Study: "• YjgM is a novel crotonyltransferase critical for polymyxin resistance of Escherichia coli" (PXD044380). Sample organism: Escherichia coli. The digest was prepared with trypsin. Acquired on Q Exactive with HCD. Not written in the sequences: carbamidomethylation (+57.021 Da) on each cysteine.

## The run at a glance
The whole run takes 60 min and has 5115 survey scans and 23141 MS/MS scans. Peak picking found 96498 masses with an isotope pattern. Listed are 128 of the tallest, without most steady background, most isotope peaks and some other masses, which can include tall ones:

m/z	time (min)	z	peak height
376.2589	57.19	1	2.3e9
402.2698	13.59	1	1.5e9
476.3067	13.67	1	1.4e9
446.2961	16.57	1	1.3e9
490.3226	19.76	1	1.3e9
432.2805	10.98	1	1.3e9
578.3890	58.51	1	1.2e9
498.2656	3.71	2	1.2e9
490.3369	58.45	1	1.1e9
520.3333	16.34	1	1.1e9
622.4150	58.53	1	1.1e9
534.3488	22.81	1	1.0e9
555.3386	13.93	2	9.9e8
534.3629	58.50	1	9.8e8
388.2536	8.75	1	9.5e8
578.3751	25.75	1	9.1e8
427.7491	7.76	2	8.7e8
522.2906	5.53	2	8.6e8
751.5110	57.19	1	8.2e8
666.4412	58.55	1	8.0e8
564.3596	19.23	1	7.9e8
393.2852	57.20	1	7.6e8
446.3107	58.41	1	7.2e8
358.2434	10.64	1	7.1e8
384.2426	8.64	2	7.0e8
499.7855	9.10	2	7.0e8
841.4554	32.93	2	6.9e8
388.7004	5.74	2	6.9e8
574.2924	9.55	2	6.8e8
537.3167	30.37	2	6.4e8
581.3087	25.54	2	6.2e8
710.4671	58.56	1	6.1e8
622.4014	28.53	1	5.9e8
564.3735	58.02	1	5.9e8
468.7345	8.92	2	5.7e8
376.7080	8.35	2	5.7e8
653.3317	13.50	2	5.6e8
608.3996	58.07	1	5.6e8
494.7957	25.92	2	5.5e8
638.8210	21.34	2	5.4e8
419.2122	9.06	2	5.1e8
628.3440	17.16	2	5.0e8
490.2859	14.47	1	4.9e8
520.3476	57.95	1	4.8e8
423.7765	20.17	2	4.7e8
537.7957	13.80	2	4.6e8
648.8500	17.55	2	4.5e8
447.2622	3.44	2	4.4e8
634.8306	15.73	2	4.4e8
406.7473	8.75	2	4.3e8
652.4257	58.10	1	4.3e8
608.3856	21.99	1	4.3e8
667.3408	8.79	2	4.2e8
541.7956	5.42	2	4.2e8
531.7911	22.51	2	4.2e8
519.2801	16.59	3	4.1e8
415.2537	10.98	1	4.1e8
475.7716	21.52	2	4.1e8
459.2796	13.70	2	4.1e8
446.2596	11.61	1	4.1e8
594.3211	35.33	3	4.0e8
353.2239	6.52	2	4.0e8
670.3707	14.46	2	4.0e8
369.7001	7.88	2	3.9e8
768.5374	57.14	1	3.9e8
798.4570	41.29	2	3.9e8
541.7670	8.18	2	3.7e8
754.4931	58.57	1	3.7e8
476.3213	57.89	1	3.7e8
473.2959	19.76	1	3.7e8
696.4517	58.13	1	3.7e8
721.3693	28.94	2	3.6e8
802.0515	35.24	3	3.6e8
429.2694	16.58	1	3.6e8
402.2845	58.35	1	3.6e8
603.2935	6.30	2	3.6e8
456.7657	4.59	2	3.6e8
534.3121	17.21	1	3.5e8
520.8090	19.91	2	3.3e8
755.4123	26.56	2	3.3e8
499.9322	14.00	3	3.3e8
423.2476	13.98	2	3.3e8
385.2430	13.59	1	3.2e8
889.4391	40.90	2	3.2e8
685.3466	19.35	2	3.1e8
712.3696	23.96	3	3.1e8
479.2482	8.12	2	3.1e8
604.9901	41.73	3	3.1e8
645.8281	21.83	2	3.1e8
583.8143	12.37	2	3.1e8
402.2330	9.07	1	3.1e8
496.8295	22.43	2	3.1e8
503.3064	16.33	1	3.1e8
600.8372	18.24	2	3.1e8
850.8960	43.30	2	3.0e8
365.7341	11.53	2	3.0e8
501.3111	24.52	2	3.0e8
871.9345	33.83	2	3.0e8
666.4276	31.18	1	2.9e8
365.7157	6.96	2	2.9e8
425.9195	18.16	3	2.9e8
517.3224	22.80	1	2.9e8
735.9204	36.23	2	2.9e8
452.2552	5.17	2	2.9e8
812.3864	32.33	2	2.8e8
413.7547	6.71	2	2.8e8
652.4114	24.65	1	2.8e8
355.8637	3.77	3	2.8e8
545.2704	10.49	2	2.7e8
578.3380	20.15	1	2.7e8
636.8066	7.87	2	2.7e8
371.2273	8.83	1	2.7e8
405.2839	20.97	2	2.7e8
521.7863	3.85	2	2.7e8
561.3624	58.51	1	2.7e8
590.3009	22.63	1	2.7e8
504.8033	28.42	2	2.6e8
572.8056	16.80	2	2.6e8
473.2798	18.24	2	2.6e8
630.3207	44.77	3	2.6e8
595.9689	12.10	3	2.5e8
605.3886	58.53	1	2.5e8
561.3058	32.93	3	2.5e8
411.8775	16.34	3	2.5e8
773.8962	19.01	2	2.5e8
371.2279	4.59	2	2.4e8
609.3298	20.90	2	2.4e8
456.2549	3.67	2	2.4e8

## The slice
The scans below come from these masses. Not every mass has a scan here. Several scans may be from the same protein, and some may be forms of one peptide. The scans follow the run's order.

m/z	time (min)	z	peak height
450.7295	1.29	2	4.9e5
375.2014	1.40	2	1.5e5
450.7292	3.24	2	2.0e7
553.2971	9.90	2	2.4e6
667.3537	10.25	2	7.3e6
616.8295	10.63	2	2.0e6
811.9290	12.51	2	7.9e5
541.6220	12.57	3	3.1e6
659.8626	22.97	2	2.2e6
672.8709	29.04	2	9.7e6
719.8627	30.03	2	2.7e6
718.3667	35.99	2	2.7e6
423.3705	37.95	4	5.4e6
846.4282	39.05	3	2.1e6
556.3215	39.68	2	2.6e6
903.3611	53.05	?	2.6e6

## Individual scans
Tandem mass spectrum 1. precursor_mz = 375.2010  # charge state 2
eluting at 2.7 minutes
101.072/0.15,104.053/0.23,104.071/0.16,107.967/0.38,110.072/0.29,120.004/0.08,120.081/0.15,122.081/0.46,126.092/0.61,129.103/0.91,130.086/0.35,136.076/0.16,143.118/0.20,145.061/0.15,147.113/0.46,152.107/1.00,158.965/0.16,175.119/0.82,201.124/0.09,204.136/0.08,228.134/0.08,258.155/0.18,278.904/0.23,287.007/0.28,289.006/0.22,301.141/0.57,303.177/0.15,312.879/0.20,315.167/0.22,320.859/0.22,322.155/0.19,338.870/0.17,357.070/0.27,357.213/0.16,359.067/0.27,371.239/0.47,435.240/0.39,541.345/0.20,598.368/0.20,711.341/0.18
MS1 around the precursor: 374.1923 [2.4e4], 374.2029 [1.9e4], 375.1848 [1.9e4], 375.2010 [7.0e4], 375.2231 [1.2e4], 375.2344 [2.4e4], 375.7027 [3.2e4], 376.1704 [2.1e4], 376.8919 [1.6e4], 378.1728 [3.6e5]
Annotation: none
Candidates: unknown

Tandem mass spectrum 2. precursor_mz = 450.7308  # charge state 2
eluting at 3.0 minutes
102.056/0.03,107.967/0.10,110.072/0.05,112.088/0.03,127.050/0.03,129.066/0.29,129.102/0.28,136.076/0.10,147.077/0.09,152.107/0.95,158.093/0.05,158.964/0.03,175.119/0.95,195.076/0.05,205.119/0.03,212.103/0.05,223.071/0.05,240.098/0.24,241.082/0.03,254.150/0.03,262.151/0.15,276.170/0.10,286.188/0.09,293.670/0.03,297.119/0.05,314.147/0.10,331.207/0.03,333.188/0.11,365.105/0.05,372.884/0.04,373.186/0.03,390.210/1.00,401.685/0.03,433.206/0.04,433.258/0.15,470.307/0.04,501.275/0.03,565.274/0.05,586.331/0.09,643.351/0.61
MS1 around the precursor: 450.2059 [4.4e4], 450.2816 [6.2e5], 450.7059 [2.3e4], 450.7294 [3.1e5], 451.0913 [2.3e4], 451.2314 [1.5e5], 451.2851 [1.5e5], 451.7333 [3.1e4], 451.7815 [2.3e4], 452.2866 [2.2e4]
Annotation:
m/z 102.056: a1
m/z 112.088: imm(R-NH3)
m/z 129.066: int(GA)
m/z 158.093: y1-NH3
m/z 175.119: y1
m/z 240.098: b2-H2O
m/z 241.082: b2-NH3
m/z 254.150: int(GK[Crotonyl])
m/z 262.151: y2
m/z 293.670: y5²⁺
m/z 297.119: b3-H2O
m/z 333.188: y3
m/z 373.186: y4-NH3
m/z 390.210: y4
m/z 586.331: y5
m/z 643.351: y6
Candidates:
* EQGK[Crotonyl]GASR - 99%
Protein: Large ribosomal subunit protein bL25 (rplY, P68919)

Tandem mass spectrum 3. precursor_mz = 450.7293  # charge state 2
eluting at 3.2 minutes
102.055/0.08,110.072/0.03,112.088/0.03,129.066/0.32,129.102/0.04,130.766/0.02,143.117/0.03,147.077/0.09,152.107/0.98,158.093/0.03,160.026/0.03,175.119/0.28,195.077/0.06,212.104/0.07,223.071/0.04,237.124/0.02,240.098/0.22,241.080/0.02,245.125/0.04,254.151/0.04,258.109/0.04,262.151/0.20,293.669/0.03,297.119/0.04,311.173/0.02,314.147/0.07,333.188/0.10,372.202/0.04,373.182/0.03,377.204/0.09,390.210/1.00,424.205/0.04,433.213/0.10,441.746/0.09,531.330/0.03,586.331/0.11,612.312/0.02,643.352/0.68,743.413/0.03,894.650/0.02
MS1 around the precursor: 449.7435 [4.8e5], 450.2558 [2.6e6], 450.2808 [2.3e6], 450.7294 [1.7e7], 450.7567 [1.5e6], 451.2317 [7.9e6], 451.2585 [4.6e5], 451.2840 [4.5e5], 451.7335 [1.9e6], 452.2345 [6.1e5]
Same precursor as scan 2 and at about the same time. The peaks in common include scan 2's y1, y2, y3, y4, y5, y5²⁺ and y6.
Annotation:
m/z 102.055: a1
m/z 112.088: imm(R-NH3)
m/z 129.066: int(GA)
m/z 158.093: y1-NH3
m/z 175.119: y1
m/z 240.098: b2-H2O
m/z 241.080: b2-NH3
m/z 245.125: y2-NH3
m/z 254.151: int(GK[Crotonyl])
m/z 258.109: b2
m/z 262.151: y2
m/z 293.669: y5²⁺
m/z 297.119: b3-H2O
m/z 311.173: int(GK[Crotonyl]G)
m/z 333.188: y3
m/z 372.202: y4-H2O
m/z 373.182: y4-NH3
m/z 377.204: y7-H2O²⁺
m/z 390.210: y4
m/z 586.331: y5
m/z 643.352: y6
Candidates:
* EQGK[Crotonyl]GASR - 99%
Protein: Large ribosomal subunit protein bL25 (rplY, P68919)

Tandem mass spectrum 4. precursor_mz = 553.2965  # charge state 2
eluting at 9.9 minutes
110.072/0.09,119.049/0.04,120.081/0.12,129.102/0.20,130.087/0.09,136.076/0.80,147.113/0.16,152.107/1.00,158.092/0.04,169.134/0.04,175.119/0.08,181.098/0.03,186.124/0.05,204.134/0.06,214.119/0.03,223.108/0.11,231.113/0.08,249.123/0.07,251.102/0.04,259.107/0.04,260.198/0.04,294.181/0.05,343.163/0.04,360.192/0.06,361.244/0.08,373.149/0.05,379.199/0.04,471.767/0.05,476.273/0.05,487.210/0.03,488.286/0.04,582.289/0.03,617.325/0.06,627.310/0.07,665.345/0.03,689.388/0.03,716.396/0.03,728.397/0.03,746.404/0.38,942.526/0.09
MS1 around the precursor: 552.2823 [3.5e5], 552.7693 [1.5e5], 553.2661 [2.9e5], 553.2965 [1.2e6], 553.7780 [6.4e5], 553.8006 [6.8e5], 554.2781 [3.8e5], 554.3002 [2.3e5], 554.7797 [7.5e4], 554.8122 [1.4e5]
Annotation:
m/z 129.102: y1-H2O
m/z 130.087: y1-NH3
m/z 136.076: imm(Y)
m/z 147.113: y1
m/z 186.124: int(NV-CO)
m/z 214.119: int(NV)
m/z 260.198: y2
m/z 343.163: b2-NH3
m/z 360.192: b2
m/z 361.244: y3
m/z 471.767: y8²⁺
m/z 476.273: y4
m/z 689.388: y6
m/z 728.397: y7-H2O
m/z 746.404: y7
m/z 942.526: y8
Candidates:
* YK[Crotonyl]GNVDTLK - 99%
Protein: Phosphoglycerol transferase I (mdoB, Q8XB59)

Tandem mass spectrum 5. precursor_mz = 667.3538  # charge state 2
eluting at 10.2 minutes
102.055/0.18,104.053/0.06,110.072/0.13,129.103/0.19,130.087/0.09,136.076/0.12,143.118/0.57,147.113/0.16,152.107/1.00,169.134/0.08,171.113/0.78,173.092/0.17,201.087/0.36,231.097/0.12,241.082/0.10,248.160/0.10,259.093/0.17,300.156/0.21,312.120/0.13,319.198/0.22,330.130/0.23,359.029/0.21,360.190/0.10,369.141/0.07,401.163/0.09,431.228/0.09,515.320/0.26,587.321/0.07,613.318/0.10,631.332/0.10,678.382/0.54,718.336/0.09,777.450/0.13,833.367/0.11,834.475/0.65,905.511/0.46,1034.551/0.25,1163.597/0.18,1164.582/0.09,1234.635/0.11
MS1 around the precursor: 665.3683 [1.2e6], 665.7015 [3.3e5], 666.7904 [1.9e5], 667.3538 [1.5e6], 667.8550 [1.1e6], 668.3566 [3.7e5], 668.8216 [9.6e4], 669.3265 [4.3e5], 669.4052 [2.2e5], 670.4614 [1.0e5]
Annotation:
m/z 102.055: imm(E)
m/z 129.103: y1-H2O
m/z 130.087: y1-NH3
m/z 136.076: imm(Y)
m/z 143.118: a2
m/z 147.113: y1
m/z 171.113: b2
m/z 173.092: int(AT)
m/z 201.087: int(AE)
m/z 231.097: int(EE-CO)
m/z 241.082: int(EE-H2O)
m/z 248.160: y2
m/z 259.093: int(EE)
m/z 300.156: b3
m/z 312.120: int(AEE-H2O)
m/z 319.198: y3
m/z 330.130: int(AEE)
m/z 360.190: int(YK[Crotonyl])
m/z 431.228: int(YK[Crotonyl]A)
m/z 515.320: y4
m/z 678.382: y5
m/z 777.450: y6
m/z 834.475: y7
m/z 905.511: y8
m/z 1034.551: y9
m/z 1163.597: y10
m/z 1234.635: y11
Candidates:
* VAEEAGVYK[Crotonyl]ATK - 99%
Protein: Formate channel FocA (focA, P0AC25)

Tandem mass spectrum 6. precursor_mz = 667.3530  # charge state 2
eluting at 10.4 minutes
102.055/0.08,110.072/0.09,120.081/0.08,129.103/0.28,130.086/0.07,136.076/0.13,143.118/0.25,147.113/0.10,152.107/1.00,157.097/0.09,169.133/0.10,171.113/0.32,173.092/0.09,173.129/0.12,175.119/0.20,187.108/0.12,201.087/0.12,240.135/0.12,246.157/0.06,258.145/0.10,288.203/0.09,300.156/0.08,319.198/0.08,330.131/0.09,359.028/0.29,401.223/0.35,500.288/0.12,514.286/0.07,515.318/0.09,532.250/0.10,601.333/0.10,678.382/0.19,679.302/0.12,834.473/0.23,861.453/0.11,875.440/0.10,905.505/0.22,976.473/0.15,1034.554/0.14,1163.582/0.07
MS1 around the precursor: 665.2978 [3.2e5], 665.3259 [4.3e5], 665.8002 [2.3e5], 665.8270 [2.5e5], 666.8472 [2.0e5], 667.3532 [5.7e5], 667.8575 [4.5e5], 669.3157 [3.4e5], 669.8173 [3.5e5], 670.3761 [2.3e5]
Same precursor as scan 5 and at about the same time. The peaks in common include scan 5's y1, y3, y4, y5, y7, y8, y9 and y10.
Annotation:
m/z 102.055: imm(E)
m/z 129.103: y1-H2O
m/z 130.086: y1-NH3
m/z 136.076: imm(Y)
m/z 143.118: a2
m/z 147.113: y1
m/z 171.113: b2
m/z 300.156: b3
m/z 319.198: y3
m/z 330.131: int(AEE)
m/z 515.318: y4
m/z 678.382: y5
m/z 834.473: y7
m/z 905.505: y8
m/z 1034.554: y9
m/z 1163.582: y10
Candidates:
* VAEEAGVYK[Crotonyl]ATK - 99%
Protein: Formate channel FocA (focA, P0AC25)

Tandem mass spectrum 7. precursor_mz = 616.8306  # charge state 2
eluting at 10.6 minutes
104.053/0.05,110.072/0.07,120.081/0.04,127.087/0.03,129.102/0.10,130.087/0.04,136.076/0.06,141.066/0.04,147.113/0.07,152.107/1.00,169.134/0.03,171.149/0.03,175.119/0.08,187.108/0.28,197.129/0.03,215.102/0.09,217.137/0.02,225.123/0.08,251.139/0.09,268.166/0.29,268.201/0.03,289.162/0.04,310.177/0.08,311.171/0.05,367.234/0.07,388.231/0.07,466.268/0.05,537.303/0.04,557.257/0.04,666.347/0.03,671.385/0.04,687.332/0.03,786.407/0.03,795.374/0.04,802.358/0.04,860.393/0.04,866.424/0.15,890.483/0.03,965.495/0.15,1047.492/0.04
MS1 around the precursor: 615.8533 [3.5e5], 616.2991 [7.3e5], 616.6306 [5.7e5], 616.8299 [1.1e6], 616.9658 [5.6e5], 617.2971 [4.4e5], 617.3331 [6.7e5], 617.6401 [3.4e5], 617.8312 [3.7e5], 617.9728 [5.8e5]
Annotation:
m/z 129.102: y1-H2O
m/z 130.087: y1-NH3
m/z 136.076: imm(Y)
m/z 147.113: y1
m/z 251.139: b2-NH3
m/z 268.166: b2
m/z 310.177: y2
m/z 367.234: b3
m/z 466.268: y4
m/z 537.303: y5
m/z 666.347: y6
m/z 866.424: y8
m/z 965.495: y9
Candidates:
* AK[Crotonyl]VAEEAGVYK - 90%
Protein: Formate channel FocA (focA, P0AC25)

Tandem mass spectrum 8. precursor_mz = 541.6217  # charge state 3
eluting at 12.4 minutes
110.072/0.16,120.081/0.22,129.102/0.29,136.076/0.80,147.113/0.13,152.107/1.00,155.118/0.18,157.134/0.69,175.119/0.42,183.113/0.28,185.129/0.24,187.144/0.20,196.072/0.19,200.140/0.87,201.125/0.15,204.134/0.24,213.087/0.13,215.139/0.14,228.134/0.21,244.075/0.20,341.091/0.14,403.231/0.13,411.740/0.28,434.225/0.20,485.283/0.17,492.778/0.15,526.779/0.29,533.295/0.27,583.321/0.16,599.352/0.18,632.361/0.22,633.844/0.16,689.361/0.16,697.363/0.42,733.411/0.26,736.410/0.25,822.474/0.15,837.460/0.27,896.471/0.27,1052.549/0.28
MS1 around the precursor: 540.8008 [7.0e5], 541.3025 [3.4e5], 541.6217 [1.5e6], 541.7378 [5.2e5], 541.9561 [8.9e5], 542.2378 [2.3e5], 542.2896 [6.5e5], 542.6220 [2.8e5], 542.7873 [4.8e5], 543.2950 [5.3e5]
Annotation:
m/z 110.072: imm(H)
m/z 175.119: y1
m/z 200.140: a2
m/z 228.134: b2
m/z 403.231: y3
m/z 526.779: y8²⁺
m/z 583.321: y9²⁺
m/z 599.352: y4
m/z 633.844: y10²⁺
m/z 689.361: y11-H2O²⁺
m/z 736.410: y5
m/z 837.460: y6
m/z 1052.549: y8
Candidates:
* NLETLSQTHK[Crotonyl]VER - 99%
Protein: tRNA/tmRNA (uracil-C(5))-methyltransferase (trmA, Q8X723)

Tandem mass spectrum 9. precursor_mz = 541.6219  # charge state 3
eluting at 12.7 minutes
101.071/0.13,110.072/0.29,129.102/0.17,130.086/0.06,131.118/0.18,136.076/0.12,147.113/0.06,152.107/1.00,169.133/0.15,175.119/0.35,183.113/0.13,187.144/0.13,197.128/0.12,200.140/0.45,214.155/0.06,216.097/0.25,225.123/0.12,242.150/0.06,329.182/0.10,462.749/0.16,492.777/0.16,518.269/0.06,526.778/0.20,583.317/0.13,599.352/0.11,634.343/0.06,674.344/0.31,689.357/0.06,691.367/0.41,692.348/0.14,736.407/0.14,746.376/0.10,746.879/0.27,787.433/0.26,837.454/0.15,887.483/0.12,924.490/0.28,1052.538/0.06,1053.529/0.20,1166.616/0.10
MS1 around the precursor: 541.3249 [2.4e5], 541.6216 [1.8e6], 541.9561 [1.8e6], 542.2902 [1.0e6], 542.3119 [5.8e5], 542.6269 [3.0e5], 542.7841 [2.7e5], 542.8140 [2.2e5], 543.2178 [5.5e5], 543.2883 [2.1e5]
Same precursor as scan 8 and at about the same time. Recurring here: scan 8's y1, y4, y5, y6, y8, y8²⁺ and y9²⁺.
Annotation:
m/z 101.071: imm(Q)
m/z 110.072: imm(H)
m/z 175.119: y1
m/z 200.140: a2
m/z 329.182: a3
m/z 518.269: y8-NH3²⁺
m/z 526.778: y8²⁺
m/z 583.317: y9²⁺
m/z 599.352: y4
m/z 689.357: y11-H2O²⁺
m/z 736.407: y5
m/z 837.454: y6
m/z 1052.538: y8
Candidates:
* NLETLSQTHK[Crotonyl]VER - 98%
Protein: tRNA/tmRNA (uracil-C(5))-methyltransferase (trmA, Q8X723)

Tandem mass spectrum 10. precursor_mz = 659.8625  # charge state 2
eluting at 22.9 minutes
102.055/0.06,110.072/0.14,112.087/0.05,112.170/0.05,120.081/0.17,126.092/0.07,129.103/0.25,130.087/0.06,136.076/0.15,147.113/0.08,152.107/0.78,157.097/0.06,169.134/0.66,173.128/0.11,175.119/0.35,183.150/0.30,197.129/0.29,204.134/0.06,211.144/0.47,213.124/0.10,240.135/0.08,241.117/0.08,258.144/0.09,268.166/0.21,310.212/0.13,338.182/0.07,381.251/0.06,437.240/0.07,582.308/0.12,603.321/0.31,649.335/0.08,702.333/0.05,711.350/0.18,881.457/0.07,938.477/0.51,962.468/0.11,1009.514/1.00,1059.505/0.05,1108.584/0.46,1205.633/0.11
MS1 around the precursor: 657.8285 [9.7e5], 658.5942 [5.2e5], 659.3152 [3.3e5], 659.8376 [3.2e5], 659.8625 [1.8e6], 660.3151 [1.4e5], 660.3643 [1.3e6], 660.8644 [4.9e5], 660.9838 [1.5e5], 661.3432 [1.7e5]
Annotation:
m/z 102.055: imm(E)
m/z 112.087: imm(R-NH3)
m/z 126.092: imm(K(ac)-NH3)
m/z 136.076: imm(Y)
m/z 169.134: int(PV-CO)
m/z 175.119: y1
m/z 183.150: a2
m/z 197.129: int(PV)
m/z 211.144: b2
m/z 268.166: int(PVA)
m/z 310.212: b3
m/z 338.182: y2
m/z 381.251: b4
m/z 582.308: y4
m/z 603.321: y10²⁺
m/z 711.350: y5
m/z 881.457: y6
m/z 938.477: y7
m/z 1009.514: y8
m/z 1108.584: y9
m/z 1205.633: y10
Candidates:
* LPVAGK[Acetyl]EMIYR - 90%
Protein: tRNA/tmRNA (uracil-C(5))-methyltransferase (trmA, Q8X723)

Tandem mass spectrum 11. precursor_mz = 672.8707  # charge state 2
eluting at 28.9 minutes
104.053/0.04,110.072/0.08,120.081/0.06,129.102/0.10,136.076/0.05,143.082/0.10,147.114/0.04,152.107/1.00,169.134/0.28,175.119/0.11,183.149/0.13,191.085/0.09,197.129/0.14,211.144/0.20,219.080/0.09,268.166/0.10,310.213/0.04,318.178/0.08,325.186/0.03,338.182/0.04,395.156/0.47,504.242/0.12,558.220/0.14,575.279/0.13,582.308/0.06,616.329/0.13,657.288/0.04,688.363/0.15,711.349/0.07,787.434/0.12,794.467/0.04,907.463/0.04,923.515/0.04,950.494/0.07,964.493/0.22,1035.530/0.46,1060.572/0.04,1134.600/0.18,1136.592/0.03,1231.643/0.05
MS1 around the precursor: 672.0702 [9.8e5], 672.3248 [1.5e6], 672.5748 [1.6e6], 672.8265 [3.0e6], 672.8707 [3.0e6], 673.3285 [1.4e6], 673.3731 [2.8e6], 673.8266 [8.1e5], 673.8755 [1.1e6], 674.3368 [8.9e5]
Against scan 10, the neutral mass is about 26.02 Da heavier. Shared peaks include scan 10's b2, b3, y1, y2, y4 and y5. Shifted by that mass: scan 10's y6 to 907.463, y7 to 964.493, y8 to 1035.530, y9 to 1134.600, y10 to 1231.643.
Annotation:
m/z 104.053: imm(M)
m/z 136.076: imm(Y)
m/z 175.119: y1
m/z 183.149: a2
m/z 211.144: b2
m/z 268.166: int(PVA)
m/z 310.213: b3
m/z 325.186: int(AGK[Crotonyl])
m/z 338.182: y2
m/z 582.308: y4
m/z 616.329: y10²⁺
m/z 711.349: y5
m/z 907.463: y6
m/z 964.493: y7
m/z 1035.530: y8
m/z 1134.600: y9
m/z 1231.643: y10
Candidates:
* LPVAGK[Crotonyl]EMIYR - 99%
Protein: tRNA/tmRNA (uracil-C(5))-methyltransferase (trmA, Q8X723)

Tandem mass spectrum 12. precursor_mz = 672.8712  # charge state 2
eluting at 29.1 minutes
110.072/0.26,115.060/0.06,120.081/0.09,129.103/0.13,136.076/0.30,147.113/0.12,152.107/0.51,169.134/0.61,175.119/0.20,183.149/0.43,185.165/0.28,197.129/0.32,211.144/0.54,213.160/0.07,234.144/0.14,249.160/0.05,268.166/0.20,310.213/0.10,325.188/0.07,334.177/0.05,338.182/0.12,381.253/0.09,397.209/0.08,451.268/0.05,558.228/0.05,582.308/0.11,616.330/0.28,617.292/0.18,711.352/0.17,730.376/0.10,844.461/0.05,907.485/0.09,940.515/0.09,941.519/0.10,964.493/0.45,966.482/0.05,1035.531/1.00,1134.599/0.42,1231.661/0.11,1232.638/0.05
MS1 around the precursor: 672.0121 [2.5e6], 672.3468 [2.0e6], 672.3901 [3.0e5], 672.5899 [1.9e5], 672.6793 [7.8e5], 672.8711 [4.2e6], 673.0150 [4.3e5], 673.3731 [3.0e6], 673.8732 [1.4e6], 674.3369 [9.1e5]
The same precursor as scan 11 and at about the same time. Shared peaks include that scan's y2, y4, y5, y7, y8, y9, y10 and y10²⁺.
Annotation:
m/z 136.076: imm(Y)
m/z 169.134: int(PV-CO)
m/z 175.119: y1
m/z 183.149: a2
m/z 197.129: int(PV)
m/z 211.144: b2
m/z 268.166: int(PVA)
m/z 310.213: b3
m/z 325.188: int(AGK[Crotonyl])
m/z 338.182: y2
m/z 381.253: b4
m/z 451.268: y3
m/z 582.308: y4
m/z 616.330: y10²⁺
m/z 711.352: y5
m/z 964.493: y7
m/z 1035.531: y8
m/z 1134.599: y9
m/z 1231.661: y10
Candidates:
* LPVAGK[Crotonyl]EMIYR - 99%
Protein: tRNA/tmRNA (uracil-C(5))-methyltransferase (trmA, Q8X723)
Further peaks fit a co-eluting peptide: LVEYHQMTAPLIGYYSK (3+, m/z 671.68): y1 147.113, b2 213.160, y2 234.144, y3 397.209, y5 617.292, y6 730.376, y8 940.515

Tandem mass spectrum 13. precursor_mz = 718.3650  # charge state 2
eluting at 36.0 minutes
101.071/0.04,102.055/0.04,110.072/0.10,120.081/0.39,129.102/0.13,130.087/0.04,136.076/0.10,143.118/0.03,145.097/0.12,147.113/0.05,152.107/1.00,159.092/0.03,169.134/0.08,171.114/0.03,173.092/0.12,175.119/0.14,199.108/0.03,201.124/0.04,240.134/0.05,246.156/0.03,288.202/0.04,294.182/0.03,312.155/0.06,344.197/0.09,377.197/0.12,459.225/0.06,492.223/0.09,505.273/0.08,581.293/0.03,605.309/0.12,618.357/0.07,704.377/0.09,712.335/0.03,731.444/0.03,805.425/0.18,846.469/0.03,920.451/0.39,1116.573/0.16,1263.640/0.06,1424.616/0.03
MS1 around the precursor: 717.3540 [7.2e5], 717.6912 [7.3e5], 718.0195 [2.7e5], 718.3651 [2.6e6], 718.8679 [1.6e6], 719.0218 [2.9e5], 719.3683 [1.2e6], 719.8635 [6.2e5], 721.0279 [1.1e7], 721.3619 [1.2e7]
Annotation:
m/z 120.081: imm(F)
m/z 145.097: a2
m/z 173.092: b2
m/z 175.119: y1
m/z 201.124: int(TV)
m/z 246.156: y2
m/z 312.155: int(K[Crotonyl]D)
m/z 344.197: int(FK[Crotonyl])
m/z 377.197: y3
m/z 459.225: int(FK[Crotonyl]D)
m/z 492.223: y4
m/z 605.309: y5
m/z 704.377: y6
m/z 805.425: y7
m/z 920.451: y8
m/z 1116.573: y9
m/z 1263.640: y10
Candidates:
* TAFK[Crotonyl]DTVIDMAR - 99%
Protein: Phosphoglycerol transferase I (mdoB, Q8XB59)

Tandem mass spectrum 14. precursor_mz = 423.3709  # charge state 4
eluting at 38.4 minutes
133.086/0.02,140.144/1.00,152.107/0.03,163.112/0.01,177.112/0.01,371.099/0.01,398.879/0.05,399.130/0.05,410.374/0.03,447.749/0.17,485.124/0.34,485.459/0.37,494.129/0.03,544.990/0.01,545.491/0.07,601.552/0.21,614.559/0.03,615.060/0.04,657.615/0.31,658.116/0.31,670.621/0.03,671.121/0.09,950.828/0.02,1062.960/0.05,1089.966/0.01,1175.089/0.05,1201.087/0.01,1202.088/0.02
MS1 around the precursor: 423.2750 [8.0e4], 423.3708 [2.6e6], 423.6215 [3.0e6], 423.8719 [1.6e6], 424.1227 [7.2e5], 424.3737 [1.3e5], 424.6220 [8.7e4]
Annotation: none
Candidates: unassigned

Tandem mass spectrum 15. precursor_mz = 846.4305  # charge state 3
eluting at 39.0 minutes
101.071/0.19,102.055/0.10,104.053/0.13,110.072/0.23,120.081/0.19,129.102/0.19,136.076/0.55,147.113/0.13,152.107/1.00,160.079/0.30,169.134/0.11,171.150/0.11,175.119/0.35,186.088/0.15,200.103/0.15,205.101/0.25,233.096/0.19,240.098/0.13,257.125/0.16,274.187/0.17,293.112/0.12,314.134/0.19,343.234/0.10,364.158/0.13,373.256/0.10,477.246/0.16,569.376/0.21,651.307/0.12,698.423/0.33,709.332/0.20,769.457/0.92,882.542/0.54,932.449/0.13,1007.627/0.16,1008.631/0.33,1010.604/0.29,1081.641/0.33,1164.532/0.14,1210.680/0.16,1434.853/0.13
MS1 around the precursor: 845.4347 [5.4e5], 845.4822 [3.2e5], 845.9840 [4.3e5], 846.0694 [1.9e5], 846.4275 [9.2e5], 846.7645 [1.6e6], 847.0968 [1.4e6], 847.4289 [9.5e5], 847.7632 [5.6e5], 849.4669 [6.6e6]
Annotation:
m/z 101.071: imm(Q)
m/z 102.055: imm(E)
m/z 104.053: imm(M)
m/z 110.072: imm(H)
m/z 136.076: imm(Y)
m/z 175.119: y1
m/z 200.103: int(AQ)
m/z 205.101: a2
m/z 233.096: b2
m/z 274.187: y2
m/z 293.112: int(YE)
m/z 373.256: y3
m/z 477.246: int(PEHL)
m/z 569.376: y4
m/z 698.423: y5
m/z 709.332: b6
m/z 769.457: y6
m/z 882.542: y7
m/z 1010.604: y8
m/z 1081.641: y9
m/z 1164.532: b10
m/z 1210.680: y10
Candidates:
* MTPEHLPTEQYEAQLAEK[Crotonyl]VVR - 99%
Protein: tRNA/tmRNA (uracil-C(5))-methyltransferase (trmA, Q8X723)

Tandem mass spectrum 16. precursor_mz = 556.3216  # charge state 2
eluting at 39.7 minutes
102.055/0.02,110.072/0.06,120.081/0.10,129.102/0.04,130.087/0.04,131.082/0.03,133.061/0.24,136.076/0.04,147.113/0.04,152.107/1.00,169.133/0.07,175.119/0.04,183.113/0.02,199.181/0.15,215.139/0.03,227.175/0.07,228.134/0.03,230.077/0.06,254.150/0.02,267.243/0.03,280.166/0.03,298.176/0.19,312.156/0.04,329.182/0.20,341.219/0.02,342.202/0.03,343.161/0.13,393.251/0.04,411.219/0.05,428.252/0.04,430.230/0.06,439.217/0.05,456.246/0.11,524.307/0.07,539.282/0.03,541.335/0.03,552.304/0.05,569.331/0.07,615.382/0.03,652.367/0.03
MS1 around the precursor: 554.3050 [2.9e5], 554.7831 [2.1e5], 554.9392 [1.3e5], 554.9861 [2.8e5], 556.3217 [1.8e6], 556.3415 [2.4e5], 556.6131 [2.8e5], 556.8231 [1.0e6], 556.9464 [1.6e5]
Annotation: none
Candidates: unassigned

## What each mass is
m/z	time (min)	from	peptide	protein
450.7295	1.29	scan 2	EQGK[Crotonyl]GASR	rplY
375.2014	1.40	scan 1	unknown	-
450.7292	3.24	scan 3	EQGK[Crotonyl]GASR	rplY
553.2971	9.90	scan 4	YK[Crotonyl]GNVDTLK	mdoB
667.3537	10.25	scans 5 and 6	VAEEAGVYK[Crotonyl]ATK	focA
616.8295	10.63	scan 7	AK[Crotonyl]VAEEAGVYK	focA
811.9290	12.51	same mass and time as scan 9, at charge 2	NLETLSQTHK[Crotonyl]VER	trmA
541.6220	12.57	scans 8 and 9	NLETLSQTHK[Crotonyl]VER	trmA
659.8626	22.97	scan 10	LPVAGK[Acetyl]EMIYR	trmA
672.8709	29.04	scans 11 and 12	LPVAGK[Crotonyl]EMIYR	trmA
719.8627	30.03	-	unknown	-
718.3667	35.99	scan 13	TAFK[Crotonyl]DTVIDMAR	mdoB
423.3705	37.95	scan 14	unknown	-
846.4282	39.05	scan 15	MTPEHLPTEQYEAQLAEK[Crotonyl]VVR	trmA
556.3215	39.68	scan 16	unknown	-
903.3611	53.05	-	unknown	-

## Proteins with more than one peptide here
- Scans 4 and 13: 2 peptides of Phosphoglycerol transferase I (mdoB, Q8XB59). These scans cover residues 596-616 of its 763 residues.
- Scans 5, 6 and 7: 2 peptides of Formate channel FocA (focA, P0AC25). These scans cover residues 16-29 of its 285 residues.
- Scans 8, 9, 10, 11, 12 and 15: 3 peptides of tRNA/tmRNA (uracil-C(5))-methyltransferase (trmA, Q8X723). These scans cover residues 1-21, 172-182 and 332-344 of its 366 residues.